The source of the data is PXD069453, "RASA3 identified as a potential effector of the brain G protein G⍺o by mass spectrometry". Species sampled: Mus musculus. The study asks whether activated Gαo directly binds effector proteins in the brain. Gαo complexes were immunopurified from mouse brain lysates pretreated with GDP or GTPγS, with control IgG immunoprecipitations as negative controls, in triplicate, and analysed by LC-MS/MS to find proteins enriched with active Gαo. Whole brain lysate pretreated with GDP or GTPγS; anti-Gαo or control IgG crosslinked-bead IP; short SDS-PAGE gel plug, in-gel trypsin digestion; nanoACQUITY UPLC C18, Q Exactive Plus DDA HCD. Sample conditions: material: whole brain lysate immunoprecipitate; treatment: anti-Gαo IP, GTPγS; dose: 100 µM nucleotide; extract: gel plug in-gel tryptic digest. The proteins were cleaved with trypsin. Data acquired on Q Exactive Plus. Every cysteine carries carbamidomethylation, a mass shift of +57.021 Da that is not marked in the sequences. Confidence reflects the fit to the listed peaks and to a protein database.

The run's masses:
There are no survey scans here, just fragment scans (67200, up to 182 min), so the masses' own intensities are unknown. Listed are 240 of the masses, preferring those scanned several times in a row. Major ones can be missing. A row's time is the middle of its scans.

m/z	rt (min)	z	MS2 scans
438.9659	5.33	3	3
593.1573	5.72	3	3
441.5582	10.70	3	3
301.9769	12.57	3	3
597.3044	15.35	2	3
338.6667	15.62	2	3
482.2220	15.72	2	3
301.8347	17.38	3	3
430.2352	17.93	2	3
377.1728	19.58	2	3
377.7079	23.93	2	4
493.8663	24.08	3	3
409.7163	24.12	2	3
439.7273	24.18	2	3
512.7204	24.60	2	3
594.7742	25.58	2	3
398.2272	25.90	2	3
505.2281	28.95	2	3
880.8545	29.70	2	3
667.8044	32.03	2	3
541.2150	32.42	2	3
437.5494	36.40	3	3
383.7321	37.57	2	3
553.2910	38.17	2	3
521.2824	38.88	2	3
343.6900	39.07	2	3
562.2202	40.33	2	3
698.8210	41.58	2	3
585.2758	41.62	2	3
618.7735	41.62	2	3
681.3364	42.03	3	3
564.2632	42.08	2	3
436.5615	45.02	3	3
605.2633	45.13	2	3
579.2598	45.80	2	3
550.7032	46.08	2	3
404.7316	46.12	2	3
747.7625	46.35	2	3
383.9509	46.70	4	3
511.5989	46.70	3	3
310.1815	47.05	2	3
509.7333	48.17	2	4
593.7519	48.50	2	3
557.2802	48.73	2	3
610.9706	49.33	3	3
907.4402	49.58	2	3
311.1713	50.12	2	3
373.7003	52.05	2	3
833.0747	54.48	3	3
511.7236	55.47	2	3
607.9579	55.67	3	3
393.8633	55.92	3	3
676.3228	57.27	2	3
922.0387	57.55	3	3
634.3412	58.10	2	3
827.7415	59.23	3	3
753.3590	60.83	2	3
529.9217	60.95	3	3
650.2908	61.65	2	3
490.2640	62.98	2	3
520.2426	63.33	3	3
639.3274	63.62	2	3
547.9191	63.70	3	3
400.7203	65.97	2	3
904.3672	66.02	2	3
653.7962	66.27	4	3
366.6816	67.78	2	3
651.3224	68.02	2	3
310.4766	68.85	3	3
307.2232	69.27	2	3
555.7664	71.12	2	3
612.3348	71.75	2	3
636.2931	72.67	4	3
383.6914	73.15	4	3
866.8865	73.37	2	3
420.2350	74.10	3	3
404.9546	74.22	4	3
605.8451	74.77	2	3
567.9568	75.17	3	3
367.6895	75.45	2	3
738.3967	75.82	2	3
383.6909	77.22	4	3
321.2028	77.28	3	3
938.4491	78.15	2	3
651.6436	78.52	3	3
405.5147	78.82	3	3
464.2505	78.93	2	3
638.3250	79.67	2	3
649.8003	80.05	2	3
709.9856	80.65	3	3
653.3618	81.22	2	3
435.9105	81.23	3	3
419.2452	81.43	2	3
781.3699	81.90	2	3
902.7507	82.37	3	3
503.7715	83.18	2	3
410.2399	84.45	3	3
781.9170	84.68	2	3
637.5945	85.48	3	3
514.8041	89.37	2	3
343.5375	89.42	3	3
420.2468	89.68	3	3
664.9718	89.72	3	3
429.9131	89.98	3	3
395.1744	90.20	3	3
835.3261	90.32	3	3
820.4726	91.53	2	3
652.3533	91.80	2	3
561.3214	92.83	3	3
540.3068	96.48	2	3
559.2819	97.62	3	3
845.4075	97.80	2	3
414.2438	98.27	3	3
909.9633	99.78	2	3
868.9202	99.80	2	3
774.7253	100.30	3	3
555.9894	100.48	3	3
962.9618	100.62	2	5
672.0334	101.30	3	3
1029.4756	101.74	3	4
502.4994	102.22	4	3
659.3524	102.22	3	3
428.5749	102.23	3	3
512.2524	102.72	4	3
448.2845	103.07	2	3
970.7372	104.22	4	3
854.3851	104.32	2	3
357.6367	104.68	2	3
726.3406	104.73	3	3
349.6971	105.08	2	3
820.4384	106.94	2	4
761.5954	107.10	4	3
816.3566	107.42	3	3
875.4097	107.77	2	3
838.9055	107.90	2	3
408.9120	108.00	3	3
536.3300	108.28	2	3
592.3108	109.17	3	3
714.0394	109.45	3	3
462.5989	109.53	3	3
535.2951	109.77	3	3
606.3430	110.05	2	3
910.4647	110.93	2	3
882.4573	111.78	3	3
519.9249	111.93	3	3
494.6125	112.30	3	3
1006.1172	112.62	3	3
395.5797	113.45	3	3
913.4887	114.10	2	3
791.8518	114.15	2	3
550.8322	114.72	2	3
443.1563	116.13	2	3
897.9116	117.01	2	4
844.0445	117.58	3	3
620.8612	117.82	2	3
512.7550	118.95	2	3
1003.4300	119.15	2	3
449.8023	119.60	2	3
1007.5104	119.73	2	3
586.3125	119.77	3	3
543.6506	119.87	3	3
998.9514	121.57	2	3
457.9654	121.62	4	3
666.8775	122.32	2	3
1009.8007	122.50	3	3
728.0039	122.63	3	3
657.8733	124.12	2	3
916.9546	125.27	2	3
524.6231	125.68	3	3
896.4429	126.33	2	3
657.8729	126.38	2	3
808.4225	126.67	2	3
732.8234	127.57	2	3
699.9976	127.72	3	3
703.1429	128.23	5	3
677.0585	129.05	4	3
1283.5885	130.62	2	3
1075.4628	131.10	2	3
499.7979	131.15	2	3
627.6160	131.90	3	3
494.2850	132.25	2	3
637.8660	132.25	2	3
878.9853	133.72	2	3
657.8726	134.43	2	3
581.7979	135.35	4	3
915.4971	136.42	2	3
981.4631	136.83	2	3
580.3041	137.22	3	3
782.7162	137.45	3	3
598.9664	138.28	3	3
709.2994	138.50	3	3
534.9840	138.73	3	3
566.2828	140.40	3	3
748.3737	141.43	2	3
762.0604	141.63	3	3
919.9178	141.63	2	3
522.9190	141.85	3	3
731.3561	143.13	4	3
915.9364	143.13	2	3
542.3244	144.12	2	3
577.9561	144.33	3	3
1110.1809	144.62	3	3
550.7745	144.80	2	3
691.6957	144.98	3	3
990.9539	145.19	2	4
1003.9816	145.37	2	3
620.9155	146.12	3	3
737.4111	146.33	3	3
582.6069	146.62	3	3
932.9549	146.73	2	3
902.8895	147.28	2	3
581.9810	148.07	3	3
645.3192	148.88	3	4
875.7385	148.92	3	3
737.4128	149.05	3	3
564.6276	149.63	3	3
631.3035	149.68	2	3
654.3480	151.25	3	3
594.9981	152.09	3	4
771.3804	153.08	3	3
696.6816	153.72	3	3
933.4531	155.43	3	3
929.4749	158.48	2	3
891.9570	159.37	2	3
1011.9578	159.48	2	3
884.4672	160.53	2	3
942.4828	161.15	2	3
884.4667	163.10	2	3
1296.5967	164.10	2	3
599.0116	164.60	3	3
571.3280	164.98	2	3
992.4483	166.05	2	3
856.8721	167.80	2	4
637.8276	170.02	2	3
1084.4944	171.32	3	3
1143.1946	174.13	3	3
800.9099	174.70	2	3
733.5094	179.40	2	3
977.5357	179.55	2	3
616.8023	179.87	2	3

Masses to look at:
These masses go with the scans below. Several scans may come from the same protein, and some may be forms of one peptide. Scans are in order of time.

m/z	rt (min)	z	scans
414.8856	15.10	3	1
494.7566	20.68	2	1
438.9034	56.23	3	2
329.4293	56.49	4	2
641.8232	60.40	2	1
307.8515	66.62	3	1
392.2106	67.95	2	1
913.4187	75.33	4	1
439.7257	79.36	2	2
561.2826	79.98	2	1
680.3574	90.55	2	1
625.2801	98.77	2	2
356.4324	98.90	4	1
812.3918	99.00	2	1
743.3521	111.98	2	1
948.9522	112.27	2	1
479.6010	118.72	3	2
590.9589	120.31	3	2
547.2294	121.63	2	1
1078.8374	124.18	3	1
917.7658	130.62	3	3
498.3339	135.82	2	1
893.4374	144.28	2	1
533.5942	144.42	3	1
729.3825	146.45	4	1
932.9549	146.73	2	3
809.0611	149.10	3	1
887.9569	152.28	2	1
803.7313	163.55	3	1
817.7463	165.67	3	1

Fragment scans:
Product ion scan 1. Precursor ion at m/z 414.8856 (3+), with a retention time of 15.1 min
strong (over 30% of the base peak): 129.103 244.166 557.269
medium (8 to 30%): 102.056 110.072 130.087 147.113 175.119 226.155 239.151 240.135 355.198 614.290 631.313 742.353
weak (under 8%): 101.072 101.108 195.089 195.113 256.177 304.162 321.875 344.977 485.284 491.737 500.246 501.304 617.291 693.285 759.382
Assignments: 101.072 (immonium Q), 101.108 (immonium K), 102.056 (immonium E), 129.103 (y1-H2O), 130.087 (y1-NH3), 147.113 (y1), 226.155 (y2-H2O), 239.151 (b2-NH3), 244.166 (y2), 256.177 (b2), 355.198 (y3-H2O), 491.737 (b9-NH3^2+), 500.246 (b9^2+), 501.304 (y4), 557.269 (b5), 614.290 (b6), 742.353 (b7)
Suggested sequence: VREGDGQKEPK - confident, 99%
From: Supervillin (Svil, Q8K4L3)

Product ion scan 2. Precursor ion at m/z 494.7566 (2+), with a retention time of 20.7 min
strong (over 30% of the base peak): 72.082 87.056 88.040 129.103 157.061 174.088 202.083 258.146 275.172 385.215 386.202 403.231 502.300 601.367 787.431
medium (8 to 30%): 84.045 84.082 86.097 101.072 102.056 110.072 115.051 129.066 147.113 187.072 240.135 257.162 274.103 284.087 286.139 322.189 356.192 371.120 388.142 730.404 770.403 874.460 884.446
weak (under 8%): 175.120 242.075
Assignments: 72.082 (immonium V), 84.045 (immonium E-H2O), 84.082 (immonium K-NH3), 87.056 (a1), 101.072 (immonium Q), 102.056 (immonium E), 129.103 (y1-H2O), 147.113 (y1), 174.088 (a2), 187.072 (internal-GE), 202.083 (b2), 242.075 (b3-NH3), 257.162 (y2-H2O), 258.146 (y2-NH3), 274.103 (internal-SGE), 275.172 (y2), 286.139 (internal-GEV), 356.192 (internal-VQQ), 371.120 (b4-NH3), 385.215 (y7-H2O^2+), 386.202 (y3-NH3), 388.142 (b4), 403.231 (y3), 502.300 (y4), 601.367 (y5), 730.404 (y6), 770.403 (y7-NH3), 787.431 (y7), 874.460 (y8)
Suggested sequence: NSGEVVQQK - confident, 99%
From: Supervillin (Svil, Q8K4L3)

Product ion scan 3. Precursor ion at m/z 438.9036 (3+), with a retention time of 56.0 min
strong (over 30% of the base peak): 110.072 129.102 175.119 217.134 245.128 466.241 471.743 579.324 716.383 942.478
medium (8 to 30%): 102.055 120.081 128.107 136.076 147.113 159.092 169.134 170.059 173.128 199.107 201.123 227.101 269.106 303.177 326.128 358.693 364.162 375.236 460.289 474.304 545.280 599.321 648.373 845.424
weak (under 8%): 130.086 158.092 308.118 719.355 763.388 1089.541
Assignments: 102.055 (immonium E), 110.072 (immonium H), 120.081 (immonium F), 136.076 (immonium Y), 158.092 (y1-NH3), 175.119 (y1), 199.107 (internal-PE-CO), 217.134 (internal-PF-CO), 227.101 (internal-PE), 245.128 (internal-PF), 303.177 (y2), 358.693 (y5^2+), 364.162 (internal-PEH), 466.241 (y3), 471.743 (y7^2+), 545.280 (y8^2+), 579.324 (y4), 599.321 (b5), 716.383 (y5), 719.355 (b6-NH3), 845.424 (y6), 942.478 (y7), 1089.541 (y8)
Suggested sequence: KPFPEHLYQR - confident, 99%
From: Dihydropyrimidinase-related protein 1 (Crmp1, P97427)

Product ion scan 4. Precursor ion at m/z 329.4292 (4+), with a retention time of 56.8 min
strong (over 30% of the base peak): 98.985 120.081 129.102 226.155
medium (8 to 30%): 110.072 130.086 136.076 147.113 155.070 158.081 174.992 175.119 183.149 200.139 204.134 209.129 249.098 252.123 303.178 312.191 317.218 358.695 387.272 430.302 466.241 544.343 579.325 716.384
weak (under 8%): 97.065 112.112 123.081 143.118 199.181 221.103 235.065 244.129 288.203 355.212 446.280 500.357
The same neutral mass as scan 3, in a different charge state. Shared peaks include scan 3's y1, y2, y3, y4, y5 and y5^2+.
Assignments: 110.072 (immonium H), 120.081 (immonium F), 136.076 (immonium Y), 175.119 (y1), 209.129 (b2-NH3), 226.155 (b2), 303.178 (y2), 355.212 (b3-H2O), 358.695 (y5^2+), 466.241 (y3), 579.325 (y4), 716.384 (y5)
Suggested sequence: KPFPEHLYQR - confident, 99%
From: Dihydropyrimidinase-related protein 1 (Crmp1, P97427)

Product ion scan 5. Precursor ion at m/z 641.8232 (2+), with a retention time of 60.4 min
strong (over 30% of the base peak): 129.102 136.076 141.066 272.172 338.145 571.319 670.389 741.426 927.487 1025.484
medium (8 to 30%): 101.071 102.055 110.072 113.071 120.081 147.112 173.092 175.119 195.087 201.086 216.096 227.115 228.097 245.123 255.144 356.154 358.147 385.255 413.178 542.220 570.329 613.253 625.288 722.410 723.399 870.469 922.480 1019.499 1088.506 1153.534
Assignments: 101.071 (immonium Q), 102.055 (immonium E), 113.071 (a2), 141.066 (b2), 173.092 (internal-EA-CO), 175.119 (y1), 201.086 (internal-EA), 216.096 (internal-SQ), 228.097 (b3), 255.144 (y2-NH3), 272.172 (y2), 338.145 (b4-H2O), 356.154 (b4), 385.255 (y3), 413.178 (b5), 542.220 (b6), 571.319 (y5), 613.253 (b7), 670.389 (y6), 741.426 (y7), 870.469 (y8), 927.487 (y9)
Suggested sequence: (+26.02)-GGSQGEAVGELPR - fairly confident, 90%
From: 2',3'-cyclic-nucleotide 3'-phosphodiesterase (Cnp, P16330)

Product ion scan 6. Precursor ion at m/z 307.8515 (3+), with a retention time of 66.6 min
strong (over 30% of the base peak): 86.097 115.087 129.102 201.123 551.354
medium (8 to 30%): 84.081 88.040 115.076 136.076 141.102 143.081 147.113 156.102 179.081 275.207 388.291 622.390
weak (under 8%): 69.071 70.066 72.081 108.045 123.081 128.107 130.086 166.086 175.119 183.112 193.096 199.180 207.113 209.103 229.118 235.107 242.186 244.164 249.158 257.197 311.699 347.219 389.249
Assignments: 84.081 (immonium K-NH3), 86.097 (immonium L/I), 88.040 (a1), 115.087 (internal-AA-CO), 129.102 (y1-H2O), 130.086 (y1-NH3), 136.076 (immonium Y), 143.081 (internal-AA), 147.113 (y1), 201.123 (a2), 207.113 (internal-AY-CO), 229.118 (b2), 235.107 (internal-AY), 242.186 (internal-IK), 257.197 (y2-H2O), 275.207 (y2), 311.699 (y5^2+), 347.219 (y6^2+), 388.291 (y3), 551.354 (y4), 622.390 (y5)
Suggested sequence: DIAAYIKK - confident, 99%
From: Dynein light chain 2, cytoplasmic (Dynll2, Q9D0M5)

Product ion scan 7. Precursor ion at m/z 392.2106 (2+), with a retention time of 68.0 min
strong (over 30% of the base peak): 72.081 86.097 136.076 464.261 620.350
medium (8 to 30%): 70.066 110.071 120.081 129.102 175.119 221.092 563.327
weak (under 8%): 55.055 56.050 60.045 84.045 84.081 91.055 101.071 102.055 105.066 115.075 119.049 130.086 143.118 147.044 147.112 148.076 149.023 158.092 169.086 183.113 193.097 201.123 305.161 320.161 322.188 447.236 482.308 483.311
Assignments: 72.081 (immonium V), 120.081 (immonium F), 136.076 (immonium Y), 158.092 (y1-NH3), 175.119 (y1), 193.097 (a2), 221.092 (b2), 305.161 (y2-NH3), 320.161 (b3), 322.188 (y2), 447.236 (y4-NH3), 464.261 (y4), 563.327 (y5), 620.350 (y6)
Suggested sequence: YGVAAFR - confident, 99%
From: Regulator of G-protein signaling 8 (Rgs8, Q8BXT1)

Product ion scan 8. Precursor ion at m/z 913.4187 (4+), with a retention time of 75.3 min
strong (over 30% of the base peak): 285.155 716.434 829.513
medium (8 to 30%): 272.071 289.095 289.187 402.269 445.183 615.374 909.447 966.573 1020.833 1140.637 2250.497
Assignments: 285.155 (b3), 289.095 (internal-QC), 289.187 (y3), 402.269 (y4), 445.183 (b4), 716.434 (y8), 829.513 (y9), 909.447 (y19^2+), 966.573 (y10), 1140.637 (y12)
Suggested sequence: GVQCEEEEEEKKDSGVASTEDSSSSHITAAALAAK - fairly confident, 90%
From: Gephyrin (Gphn, Q8BUV3)

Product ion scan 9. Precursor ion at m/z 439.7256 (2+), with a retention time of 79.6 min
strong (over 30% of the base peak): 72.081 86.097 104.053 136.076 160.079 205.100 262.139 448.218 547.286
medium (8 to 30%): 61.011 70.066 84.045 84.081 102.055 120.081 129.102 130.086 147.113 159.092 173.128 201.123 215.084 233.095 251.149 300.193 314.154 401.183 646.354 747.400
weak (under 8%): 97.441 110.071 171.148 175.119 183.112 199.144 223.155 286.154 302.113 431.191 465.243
Assignments: 72.081 (immonium V), 84.081 (immonium K-NH3), 104.053 (immonium M), 129.102 (y1-H2O), 130.086 (y1-NH3), 147.113 (y1), 159.092 (immonium W), 171.148 (internal-VV-CO), 173.128 (internal-TV-CO), 183.112 (internal-TV-H2O), 199.144 (internal-VV), 201.123 (internal-TV), 205.100 (a2), 215.084 (b2-H2O), 233.095 (b2), 262.139 (y2), 286.154 (internal-VW), 300.193 (internal-TVV), 302.113 (internal-WD), 314.154 (b3-H2O), 401.183 (internal-VWD), 431.191 (y3-NH3), 448.218 (y3), 547.286 (y4), 646.354 (y5), 747.400 (y6)
Suggested sequence: MTVVWDK - confident, 99%
From: Dihydropyrimidinase-related protein 1 (Crmp1, P97427)

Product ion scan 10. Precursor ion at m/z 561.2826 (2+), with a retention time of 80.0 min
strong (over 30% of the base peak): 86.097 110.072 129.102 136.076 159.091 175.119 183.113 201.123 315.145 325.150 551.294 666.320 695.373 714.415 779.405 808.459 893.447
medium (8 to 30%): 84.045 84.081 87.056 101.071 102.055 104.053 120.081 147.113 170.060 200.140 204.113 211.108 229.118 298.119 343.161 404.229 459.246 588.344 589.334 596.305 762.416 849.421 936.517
Assignments: 84.045 (immonium E-H2O), 86.097 (immonium L/I), 87.056 (immonium N), 101.071 (immonium Q), 102.055 (a1), 120.081 (immonium F), 175.119 (y1), 201.123 (a2), 211.108 (b2-H2O), 229.118 (b2), 325.150 (b3-H2O), 343.161 (b3), 404.229 (y3), 551.294 (y4), 666.320 (y5), 779.405 (y6), 893.447 (y7)
Suggested sequence: EVNIDFQTR - confident, 99%
From: Regulator of G-protein signaling 8 (Rgs8, Q8BXT1)
Likely also present: WQIVHFHR, 2+, precursor 561.80. Ions: 315.145 (b2), 459.246 (y3), 596.305 (y4), 695.373 (y5), 808.459 (y6), 936.517 (y7)

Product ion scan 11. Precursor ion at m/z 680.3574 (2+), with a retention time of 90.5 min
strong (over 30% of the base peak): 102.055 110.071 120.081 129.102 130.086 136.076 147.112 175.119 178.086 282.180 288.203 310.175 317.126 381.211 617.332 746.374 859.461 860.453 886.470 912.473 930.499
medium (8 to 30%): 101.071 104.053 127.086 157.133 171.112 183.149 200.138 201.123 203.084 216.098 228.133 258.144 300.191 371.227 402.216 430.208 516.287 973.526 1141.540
Assignments: 101.071 (immonium Q), 102.055 (immonium E), 104.053 (immonium M), 175.119 (y1), 203.084 (b2), 317.126 (b3), 402.216 (a4), 430.208 (b4), 516.287 (y5), 617.332 (y6), 746.374 (y7), 859.461 (y8), 912.473 (y9-H2O), 930.499 (y9)
Suggested sequence: AMNLALETAAAQR - confident, 99%
From: Disks large-associated protein 2 (Dlgap2, Q8BJ42)

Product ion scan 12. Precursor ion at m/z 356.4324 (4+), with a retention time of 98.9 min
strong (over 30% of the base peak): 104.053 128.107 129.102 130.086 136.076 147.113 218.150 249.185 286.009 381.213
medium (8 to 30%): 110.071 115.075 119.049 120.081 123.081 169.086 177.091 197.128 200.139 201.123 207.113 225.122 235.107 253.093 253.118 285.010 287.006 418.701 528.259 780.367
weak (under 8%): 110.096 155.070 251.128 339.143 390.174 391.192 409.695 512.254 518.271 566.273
Assignments: 104.053 (immonium M), 110.071 (immonium H), 120.081 (immonium F), 128.107 (a1), 129.102 (y1-H2O), 130.086 (y1-NH3), 136.076 (immonium Y), 147.113 (y1), 200.139 (y2-H2O), 201.123 (y2-NH3), 207.113 (internal-YA-CO), 218.150 (y2), 235.107 (internal-YA), 253.093 (internal-DH), 253.118 (b2-H2O), 381.213 (y3), 390.174 (b3-H2O), 512.254 (y4), 518.271 (b4-H2O), 528.259 (internal-DHKF), 780.367 (b6-H2O)
Suggested sequence: (+42.01)-LDHKFDLMYAK - tentative, 40%
From: Tubulin alpha-1A chain (Tuba1a, P68369) (or a close relative), if the peptide is right

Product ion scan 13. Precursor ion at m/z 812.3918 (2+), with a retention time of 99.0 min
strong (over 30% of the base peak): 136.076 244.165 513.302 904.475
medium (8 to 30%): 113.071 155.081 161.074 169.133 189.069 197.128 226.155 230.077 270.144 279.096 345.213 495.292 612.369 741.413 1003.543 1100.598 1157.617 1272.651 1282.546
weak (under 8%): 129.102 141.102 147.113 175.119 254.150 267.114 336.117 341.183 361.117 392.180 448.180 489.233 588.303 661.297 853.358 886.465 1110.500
Assignments: 129.102 (y1-H2O), 136.076 (immonium Y), 147.113 (y1), 155.081 (internal-GP), 161.074 (a2), 169.133 (internal-PV-CO), 189.069 (b2), 197.128 (internal-PV), 226.155 (y2-H2O), 244.165 (y2), 254.150 (internal-GPV), 270.144 (internal-PAT), 279.096 (internal-YD), 336.117 (internal-YDG), 345.213 (y3), 392.180 (internal-VYE), 489.233 (internal-PVYE), 495.292 (y5-H2O), 513.302 (y5), 588.303 (internal-PVYEV), 612.369 (y6), 741.413 (y7), 886.465 (y8-H2O), 904.475 (y8), 1003.543 (y9), 1100.598 (y10), 1157.617 (y11), 1272.651 (y12)
Suggested sequence: GMYDGPVYEVPATPK - confident, 99%
From: Dihydropyrimidinase-related protein 1 (Crmp1, P97427)

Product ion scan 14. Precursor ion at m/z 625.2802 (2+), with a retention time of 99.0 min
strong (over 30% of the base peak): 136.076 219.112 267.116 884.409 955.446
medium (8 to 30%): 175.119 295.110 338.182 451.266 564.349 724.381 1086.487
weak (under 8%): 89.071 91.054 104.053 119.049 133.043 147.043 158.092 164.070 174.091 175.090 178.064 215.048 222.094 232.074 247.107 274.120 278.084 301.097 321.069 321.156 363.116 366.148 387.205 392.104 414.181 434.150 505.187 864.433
Assignments: 104.053 (immonium M), 133.043 (immonium C(cam)), 136.076 (immonium Y), 158.092 (y1-NH3), 175.119 (y1), 232.074 (internal-AC), 267.116 (a2), 274.120 (internal-CL), 295.110 (b2), 321.069 (internal-CC), 321.156 (y2-NH3), 338.182 (y2), 363.116 (internal-MAC), 366.148 (b3), 387.205 (internal-CLL), 392.104 (internal-ACC), 434.150 (internal-CCL), 451.266 (y3), 505.187 (internal-ACCL), 564.349 (y4), 724.381 (y5), 884.409 (y6), 955.446 (y7), 1086.487 (y8)
Suggested sequence: YMACCLLYR - confident, 99%
From: Tubulin alpha-1A chain (Tuba1a, P68369) (or a close relative)

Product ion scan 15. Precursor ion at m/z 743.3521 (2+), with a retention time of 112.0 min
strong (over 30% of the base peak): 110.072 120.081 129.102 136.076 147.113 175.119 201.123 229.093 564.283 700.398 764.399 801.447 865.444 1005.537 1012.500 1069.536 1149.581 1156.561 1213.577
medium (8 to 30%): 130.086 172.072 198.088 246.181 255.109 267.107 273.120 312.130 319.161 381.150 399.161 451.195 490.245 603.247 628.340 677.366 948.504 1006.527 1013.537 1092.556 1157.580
Assignments: 120.081 (immonium F), 172.072 (b3), 175.119 (y1), 201.123 (internal-SL), 255.109 (b4-H2O), 273.120 (b4), 312.130 (b5-H2O), 399.161 (b6-H2O), 451.195 (y3), 564.283 (y4), 603.247 (b8-H2O), 677.366 (y5), 700.398 (y6-CH4SO), 764.399 (y6), 801.447 (y7-CH4SO), 865.444 (y7), 1005.537 (y9-CH4SO), 1012.500 (y8), 1069.536 (y9), 1156.561 (y10), 1213.577 (y11)
Suggested sequence: GGGTGSGFTSLLM(+15.99)ER - confident, 99%
From: Tubulin alpha-1A chain (Tuba1a, P68369) (or a close relative)

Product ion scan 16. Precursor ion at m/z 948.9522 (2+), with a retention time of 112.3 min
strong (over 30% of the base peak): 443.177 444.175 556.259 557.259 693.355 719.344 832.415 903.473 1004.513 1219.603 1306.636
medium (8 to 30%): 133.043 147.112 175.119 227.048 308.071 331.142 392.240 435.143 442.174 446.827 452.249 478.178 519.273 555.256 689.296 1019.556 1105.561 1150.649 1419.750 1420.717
Assignments: 133.043 (immonium C(cam)), 175.119 (y1), 308.071 (internal-CM(+15.99)), 331.142 (b3), 478.178 (b4), 519.273 (y4), 719.344 (y6), 903.473 (y8), 1004.513 (y9), 1105.561 (y10), 1219.603 (y11), 1306.636 (y12)
Suggested sequence: AVCM(+15.99)LSNTTAIAEAW(+15.99)AR - leaning, 70%
From: Tubulin alpha-1A chain (Tuba1a, P68369) (or a close relative), if the peptide is right

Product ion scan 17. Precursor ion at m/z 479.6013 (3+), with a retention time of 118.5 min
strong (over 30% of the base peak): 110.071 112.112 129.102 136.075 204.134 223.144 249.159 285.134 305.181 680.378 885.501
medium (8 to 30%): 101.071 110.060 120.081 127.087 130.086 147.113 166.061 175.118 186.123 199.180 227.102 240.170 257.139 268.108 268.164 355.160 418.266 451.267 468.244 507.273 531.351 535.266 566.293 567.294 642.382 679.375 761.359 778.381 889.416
Assignments: 101.071 (immonium Q), 110.071 (immonium H), 120.081 (immonium F), 127.087 (a1), 129.102 (y1-H2O), 130.086 (y1-NH3), 147.113 (y1), 186.123 (y2-H2O), 204.134 (y2), 227.102 (internal-PE), 240.170 (a2), 257.139 (internal-FH-CO), 268.164 (b2), 285.134 (internal-FH), 305.181 (y3), 355.160 (internal-PEQ), 418.266 (y4), 468.244 (internal-PEQL), 531.351 (y5), 535.266 (b4-NH3), 642.382 (y6-NH3), 761.359 (b6-NH3), 778.381 (b6), 885.501 (y8), 889.416 (b7-NH3)
Suggested sequence: (+26.02)-QLFHPEQLITGK - leaning, 80%
From: Tubulin alpha-1A chain (Tuba1a, P68369) (or a close relative), if the peptide is right

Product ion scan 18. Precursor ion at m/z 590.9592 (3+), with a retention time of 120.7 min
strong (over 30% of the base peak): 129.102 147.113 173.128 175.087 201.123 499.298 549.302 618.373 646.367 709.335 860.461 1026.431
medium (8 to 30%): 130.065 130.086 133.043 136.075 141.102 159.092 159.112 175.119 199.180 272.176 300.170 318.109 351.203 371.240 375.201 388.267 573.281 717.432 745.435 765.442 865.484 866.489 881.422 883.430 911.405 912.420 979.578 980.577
Assignments: 129.102 (y1-H2O), 130.086 (y1-NH3), 133.043 (immonium C(cam)), 147.113 (y1), 159.092 (immonium W), 318.109 (internal-DW(+15.99)), 351.203 (y3), 371.240 (b3), 375.201 (internal-QFV), 499.298 (b4), 549.302 (y5), 618.373 (a5), 646.367 (b5), 709.335 (y6), 745.435 (b6), 860.461 (b7), 911.405 (y7), 1026.431 (y8)
Suggested sequence: RTIQFVDW(+15.99)CPTGFK - fairly confident, 90%
From: Tubulin alpha-1A chain (Tuba1a, P68369) (or a close relative)

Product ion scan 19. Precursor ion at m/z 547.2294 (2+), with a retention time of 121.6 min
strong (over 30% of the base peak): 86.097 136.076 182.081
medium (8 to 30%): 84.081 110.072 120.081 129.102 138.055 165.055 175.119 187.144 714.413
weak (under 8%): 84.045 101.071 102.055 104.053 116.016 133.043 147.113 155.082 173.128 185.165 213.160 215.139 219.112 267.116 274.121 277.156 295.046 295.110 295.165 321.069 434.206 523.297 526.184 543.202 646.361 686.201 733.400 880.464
Against scan 14, this peptide measures about 156.10 Da lighter. The peaks in common include that scan's b2. Moved by the same mass: scan 14's y2 to 182.081 (y1 here), y3 to 295.165 (y2 here).
Assignments: 86.097 (immonium L/I), 104.053 (immonium M), 133.043 (immonium C(cam)), 136.076 (immonium Y), 182.081 (y1), 267.116 (a2), 274.121 (internal-CL), 277.156 (y2-H2O), 295.110 (b2), 295.165 (y2), 321.069 (internal-CC), 526.184 (b4), 686.201 (b5)
Suggested sequence: YMACCLLY - leaning, 80%
From: Tubulin alpha-1A chain (Tuba1a, P68369) (or a close relative), if the peptide is right

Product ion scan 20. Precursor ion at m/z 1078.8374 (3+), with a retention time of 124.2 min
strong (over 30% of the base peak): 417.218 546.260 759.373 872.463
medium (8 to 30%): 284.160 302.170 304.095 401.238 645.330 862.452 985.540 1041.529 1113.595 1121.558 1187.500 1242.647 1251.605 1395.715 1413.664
Assignments: 284.160 (b3-H2O), 302.170 (b3), 401.238 (b4), 417.218 (y3), 546.260 (y4), 645.330 (y5), 759.373 (y6), 872.463 (y7), 985.540 (y8), 1113.595 (y9), 1242.647 (y10)
Suggested sequence: TSLVASQDCTPLGSNMSDQEQLLNVENQR - fairly confident, 90%
From: Supervillin (Svil, Q8K4L3)

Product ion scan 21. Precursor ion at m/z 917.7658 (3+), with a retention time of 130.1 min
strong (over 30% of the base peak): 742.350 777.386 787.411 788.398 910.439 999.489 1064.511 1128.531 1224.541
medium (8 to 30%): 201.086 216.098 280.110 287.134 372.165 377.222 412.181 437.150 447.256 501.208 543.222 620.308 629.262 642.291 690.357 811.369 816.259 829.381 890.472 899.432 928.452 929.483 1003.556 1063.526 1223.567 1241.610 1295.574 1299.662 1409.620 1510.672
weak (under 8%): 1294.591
Assignments: 201.086 (internal-AE), 216.098 (internal-TN), 287.134 (internal-TNA), 372.165 (b3), 377.222 (y3), 412.181 (internal-PAN(+0.98)Q), 437.150 (internal-CFE), 501.208 (b4), 543.222 (internal-PAN(+0.98)QM), 620.308 (y5), 629.262 (b5), 642.291 (internal-PAN(+0.98)QMV), 742.350 (b6), 788.398 (y7), 811.369 (b7-H2O), 829.381 (b7), 899.432 (y8-H2O), 910.439 (b8-H2O), 928.452 (b8), 999.489 (b9), 1064.511 (y9), 1128.531 (b10), 1224.541 (y10), 1241.610 (b11), 1294.591 (b23-NH3^2+), 1295.574 (y11), 1409.620 (y12), 1510.672 (y13)
Suggested sequence: AYHEQLSVAEITNACFEPAN(+0.98)QMVK - tentative, 60% / AYHEQLSVAEITNACFEPANQ(+0.98)MVK - tentative, 40%
The doubt is over which residue is modified.
From: Tubulin alpha-1A chain (Tuba1a, P68369) (or a close relative)

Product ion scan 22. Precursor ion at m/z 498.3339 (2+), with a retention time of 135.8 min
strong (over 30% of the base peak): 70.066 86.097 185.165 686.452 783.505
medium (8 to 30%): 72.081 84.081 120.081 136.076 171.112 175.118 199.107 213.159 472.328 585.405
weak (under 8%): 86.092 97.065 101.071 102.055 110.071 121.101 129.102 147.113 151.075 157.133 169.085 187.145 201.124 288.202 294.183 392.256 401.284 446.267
Assignments: 70.066 (immonium P), 72.081 (immonium V), 86.097 (immonium L/I), 171.112 (internal-PT-CO), 175.118 (y1), 185.165 (a2), 199.107 (internal-PT), 213.159 (b2), 288.202 (y2), 392.256 (y7^2+), 401.284 (y3), 585.405 (y5), 686.452 (y6), 783.505 (y7)
Suggested sequence: VIPTLALLR - confident, 99%
From: Thioredoxin domain-containing protein 9 (Txndc9, Q9CQ79)

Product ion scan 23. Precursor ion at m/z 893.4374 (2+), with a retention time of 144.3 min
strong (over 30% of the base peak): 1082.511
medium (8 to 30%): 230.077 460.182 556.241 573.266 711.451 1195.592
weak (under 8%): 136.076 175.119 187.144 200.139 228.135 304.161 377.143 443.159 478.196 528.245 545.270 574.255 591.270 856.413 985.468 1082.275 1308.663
Assignments: 175.119 (y1), 230.077 (b2), 304.161 (y2), 377.143 (b3), 460.182 (b4-H2O), 478.196 (b4), 573.266 (b5-H2O), 574.255 (b5-NH3), 591.270 (b5), 856.413 (y8), 985.468 (y9), 1082.511 (y10), 1195.592 (y11), 1308.663 (y12)
Suggested sequence: DNFTLIPEGVN(-17.03)GIEER - leaning, 70%
From: Dihydropyrimidinase-related protein 1 (Crmp1, P97427) (or a close relative), if the peptide is right

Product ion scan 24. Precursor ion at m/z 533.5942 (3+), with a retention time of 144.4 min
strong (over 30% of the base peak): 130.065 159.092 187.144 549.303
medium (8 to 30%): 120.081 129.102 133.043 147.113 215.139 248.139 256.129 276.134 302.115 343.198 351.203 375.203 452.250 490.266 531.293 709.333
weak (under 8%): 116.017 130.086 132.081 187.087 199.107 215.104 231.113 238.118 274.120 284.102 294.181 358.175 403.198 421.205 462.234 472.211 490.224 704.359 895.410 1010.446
Against scan 18, this peptide measures about 172.10 Da lighter. The peaks in common include scan 18's y1, y3, y5 and y6.
Assignments: 120.081 (immonium F), 129.102 (y1-H2O), 130.086 (y1-NH3), 133.043 (immonium C(cam)), 147.113 (y1), 159.092 (immonium W), 187.144 (a2), 199.107 (internal-PT), 215.104 (internal-VD), 215.139 (b2), 238.118 (internal-PTG-H2O), 248.139 (internal-QF-CO), 256.129 (internal-PTG), 274.120 (internal-DW-CO), 276.134 (internal-QF), 294.181 (y2), 302.115 (internal-DW), 343.198 (b3), 351.203 (y3), 375.203 (internal-QFV), 403.198 (internal-PTGF), 452.250 (y4), 490.266 (b4), 531.293 (y5-H2O), 549.303 (y5), 704.359 (b6), 709.333 (y6), 895.410 (y7), 1010.446 (y8)
Suggested sequence: TIQFVDWCPTGFK - confident, 99%
From: Tubulin alpha-1A chain (Tuba1a, P68369) (or a close relative)

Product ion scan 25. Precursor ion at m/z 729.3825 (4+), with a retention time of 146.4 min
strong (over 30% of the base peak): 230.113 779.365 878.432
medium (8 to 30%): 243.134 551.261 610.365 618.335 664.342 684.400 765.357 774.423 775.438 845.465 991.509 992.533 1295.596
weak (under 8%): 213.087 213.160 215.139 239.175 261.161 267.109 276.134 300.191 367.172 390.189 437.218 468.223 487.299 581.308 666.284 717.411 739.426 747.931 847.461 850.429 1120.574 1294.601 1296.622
Assignments: 276.134 (b5^2+), 390.189 (b7^2+), 437.218 (b4), 551.261 (b5), 610.365 (y11^2+), 664.342 (b6), 739.426 (y13-NH3^2+), 747.931 (y13^2+), 779.365 (b7), 878.432 (b8), 991.509 (b9), 1120.574 (b10)
Suggested sequence: LGEHNIN(+0.98)VLEGNEQFIDAANIIKHPK - fairly confident, 90%
From: trypsin (Try10, Q792Z1)

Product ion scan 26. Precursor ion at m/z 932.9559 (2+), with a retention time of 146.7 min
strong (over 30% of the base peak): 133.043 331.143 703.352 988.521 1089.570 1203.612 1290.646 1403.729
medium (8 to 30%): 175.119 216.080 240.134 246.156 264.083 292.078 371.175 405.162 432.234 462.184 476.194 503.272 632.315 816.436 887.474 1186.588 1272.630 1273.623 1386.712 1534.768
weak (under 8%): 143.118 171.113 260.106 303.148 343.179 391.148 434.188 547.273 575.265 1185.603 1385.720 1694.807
Assignments: 133.043 (immonium C(cam)), 143.118 (a2), 171.113 (b2), 175.119 (y1), 246.156 (y2), 260.106 (internal-VC), 264.083 (internal-CM-CO), 292.078 (internal-CM), 303.148 (a3), 331.143 (b3), 391.148 (internal-VCM), 405.162 (internal-CML), 432.234 (y3), 434.188 (a4), 462.184 (b4), 503.272 (y4), 547.273 (a5), 575.265 (b5), 632.315 (y5), 703.352 (y6), 816.436 (y7), 887.474 (y8), 988.521 (y9), 1089.570 (y10), 1185.603 (y11-H2O), 1186.588 (y11-NH3), 1203.612 (y11), 1272.630 (y12-H2O), 1273.623 (y12-NH3), 1290.646 (y12), 1385.720 (y13-H2O), 1386.712 (y13-NH3), 1403.729 (y13), 1534.768 (y14), 1694.807 (y15)
Suggested sequence: AVCMLSNTTAIAEAWAR - confident, 99%
From: Tubulin alpha-1A chain (Tuba1a, P68369) (or a close relative)

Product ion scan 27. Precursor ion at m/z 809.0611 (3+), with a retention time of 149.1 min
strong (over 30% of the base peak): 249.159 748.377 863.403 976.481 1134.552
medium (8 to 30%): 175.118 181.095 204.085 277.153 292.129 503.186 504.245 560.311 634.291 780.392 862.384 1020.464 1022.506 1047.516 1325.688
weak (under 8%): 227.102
Assignments: 175.118 (y1), 227.102 (internal-PE), 249.159 (a2), 277.153 (b2), 560.311 (y5), 748.377 (y7), 863.403 (y8), 976.481 (y9), 1020.464 (b8), 1047.516 (y10), 1134.552 (y11)
Suggested sequence: IYPEEM(+15.99)IQTGISAIDGMNSIAR - fairly confident, 90%
From: V-type proton ATPase subunit B, brain isoform (Atp6v1b2, P62814)

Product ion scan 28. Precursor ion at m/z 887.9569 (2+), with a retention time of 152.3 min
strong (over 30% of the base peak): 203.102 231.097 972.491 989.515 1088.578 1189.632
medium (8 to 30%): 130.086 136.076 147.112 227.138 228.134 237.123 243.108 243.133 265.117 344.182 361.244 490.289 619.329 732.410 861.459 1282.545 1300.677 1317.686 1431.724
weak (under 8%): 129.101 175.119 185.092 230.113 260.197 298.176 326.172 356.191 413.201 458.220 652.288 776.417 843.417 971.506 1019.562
Assignments: 129.101 (y1-H2O), 130.086 (y1-NH3), 147.112 (y1), 203.102 (a2), 228.134 (internal-LN), 230.113 (internal-QT), 231.097 (b2), 243.108 (internal-NQ), 243.133 (internal-EL), 260.197 (y2), 326.172 (b3-H2O), 344.182 (b3), 356.191 (internal-LNQ), 361.244 (y3), 458.220 (b4), 490.289 (y4), 619.329 (y5), 732.410 (y6), 861.459 (y7), 971.506 (y8-H2O), 972.491 (y8-NH3), 989.515 (y8), 1088.578 (y9), 1189.632 (y10), 1300.677 (y11-NH3), 1317.686 (y11), 1431.724 (y12)
Suggested sequence: TELNQTVQELEETLK - confident, 99%
From: Homer protein homolog 1 (Homer1, Q9Z2Y3)

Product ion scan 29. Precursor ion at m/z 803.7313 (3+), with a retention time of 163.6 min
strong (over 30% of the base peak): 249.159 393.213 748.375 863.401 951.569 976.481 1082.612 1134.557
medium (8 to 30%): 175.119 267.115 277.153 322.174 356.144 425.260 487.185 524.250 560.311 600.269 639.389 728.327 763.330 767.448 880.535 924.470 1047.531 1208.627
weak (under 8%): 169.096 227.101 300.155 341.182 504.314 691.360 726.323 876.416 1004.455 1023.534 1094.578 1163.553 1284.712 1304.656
Against scan 27, this peptide measures about 15.99 Da lighter. Recurring here: scan 27's b2, y1, y5, y7, y8, y9, y10 and y11.
Assignments: 175.119 (y1), 227.101 (internal-PE), 249.159 (a2), 277.153 (b2), 300.155 (internal-AID), 356.144 (internal-PEE), 487.185 (internal-PEEM), 560.311 (y5), 600.269 (internal-PEEMI), 691.360 (y6), 728.327 (internal-PEEMIQ), 748.375 (y7), 763.330 (b6), 863.401 (y8), 876.416 (b7), 976.481 (y9), 1047.531 (y10), 1134.557 (y11), 1304.656 (y13)
Suggested sequence: IYPEEMIQTGISAIDGMNSIAR - confident, 99%
From: V-type proton ATPase subunit B, brain isoform (Atp6v1b2, P62814)

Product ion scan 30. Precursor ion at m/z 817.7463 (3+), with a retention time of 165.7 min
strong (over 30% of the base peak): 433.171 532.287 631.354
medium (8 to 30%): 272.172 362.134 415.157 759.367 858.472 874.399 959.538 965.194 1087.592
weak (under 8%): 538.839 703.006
Assignments: 272.172 (y2), 362.134 (b3), 415.157 (b4-H2O), 433.171 (b4), 532.287 (y4), 631.354 (y5), 759.367 (b7), 858.472 (y7), 874.399 (b8), 959.538 (y8), 1087.592 (y9)
Suggested sequence: (+42.01)-FDGALNVDLTEFQTNLVPYPR - fairly confident, 90%
From: Tubulin alpha-1A chain (Tuba1a, P68369) (or a close relative)

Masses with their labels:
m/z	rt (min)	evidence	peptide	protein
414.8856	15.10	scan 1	VREGDGQKEPK	Svil
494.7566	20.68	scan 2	NSGEVVQQK	Svil
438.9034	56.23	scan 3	KPFPEHLYQR	Crmp1
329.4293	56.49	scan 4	KPFPEHLYQR	Crmp1
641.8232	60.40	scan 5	(+26.02)-GGSQGEAVGELPR	Cnp
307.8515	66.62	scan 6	DIAAYIKK	Dynll2
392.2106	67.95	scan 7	YGVAAFR	Rgs8
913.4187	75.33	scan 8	GVQCEEEEEEKKDSGVASTEDSSSSHITAAALAAK	Gphn
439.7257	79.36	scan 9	MTVVWDK	Crmp1
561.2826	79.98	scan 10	EVNIDFQTR	Rgs8
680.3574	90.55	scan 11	AMNLALETAAAQR	Dlgap2
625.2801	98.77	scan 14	YMACCLLYR	Tuba1a (or a close relative)
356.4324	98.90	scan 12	(+42.01)-LDHKFDLMYAK (only a guess)	Tuba1a (or a close relative), if the peptide is right
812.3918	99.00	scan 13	GMYDGPVYEVPATPK	Crmp1
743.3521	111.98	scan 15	GGGTGSGFTSLLM(+15.99)ER	Tuba1a (or a close relative)
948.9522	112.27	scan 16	AVCM(+15.99)LSNTTAIAEAW(+15.99)AR (uncertain)	Tuba1a (or a close relative), if the peptide is right
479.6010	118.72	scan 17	(+26.02)-QLFHPEQLITGK (uncertain)	Tuba1a (or a close relative), if the peptide is right
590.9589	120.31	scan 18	RTIQFVDW(+15.99)CPTGFK	Tuba1a (or a close relative)
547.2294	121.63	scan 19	YMACCLLY (uncertain)	Tuba1a (or a close relative), if the peptide is right
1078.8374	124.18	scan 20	TSLVASQDCTPLGSNMSDQEQLLNVENQR	Svil
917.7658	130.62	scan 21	AYHEQLSVAEITNACFEPAN(+0.98)QMVK (site uncertain)	Tuba1a (or a close relative)
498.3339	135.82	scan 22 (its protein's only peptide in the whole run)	VIPTLALLR	Txndc9 (rests on one peptide)
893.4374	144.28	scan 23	DNFTLIPEGVN(-17.03)GIEER (uncertain)	Crmp1 (or a close relative), if the peptide is right
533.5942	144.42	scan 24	TIQFVDWCPTGFK	Tuba1a (or a close relative)
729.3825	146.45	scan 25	LGEHNIN(+0.98)VLEGNEQFIDAANIIKHPK	Try10
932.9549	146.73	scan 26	AVCMLSNTTAIAEAWAR	Tuba1a (or a close relative)
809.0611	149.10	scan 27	IYPEEM(+15.99)IQTGISAIDGMNSIAR	Atp6v1b2
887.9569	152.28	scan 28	TELNQTVQELEETLK	Homer1
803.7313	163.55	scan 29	IYPEEMIQTGISAIDGMNSIAR	Atp6v1b2
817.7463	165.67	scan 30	(+42.01)-FDGALNVDLTEFQTNLVPYPR	Tuba1a (or a close relative)

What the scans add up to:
- Scans 1, 2 and 20: 3 peptides of Supervillin (Svil, Q8K4L3). These scans cover residues 170-198, 942-952 and 1648-1656 of its 2170 residues.
- Scans 3, 4, 9 and 13: 3 peptides of Dihydropyrimidinase-related protein 1 (Crmp1, P97427). These scans cover residues 362-368, 472-481 and 497-511 of its 572 residues. Scan 23 may belong here too.
- Scans 7 and 10: 2 peptides of Regulator of G-protein signaling 8 (Rgs8, Q8BXT1). These scans cover residues 65-71 and 120-128 of its 180 residues.
- Scans 14, 15, 18, 21, 24, 26 and 30: 7 peptides of Tubulin alpha-1A chain (Tuba1a, P68369). These scans cover residues 142-156, 244-264, 281-304, 312-320, 339-352 and 374-390 of its 451 residues. Each could also come from a close relative. Scans 12, 16, 17 and 19 may belong here too.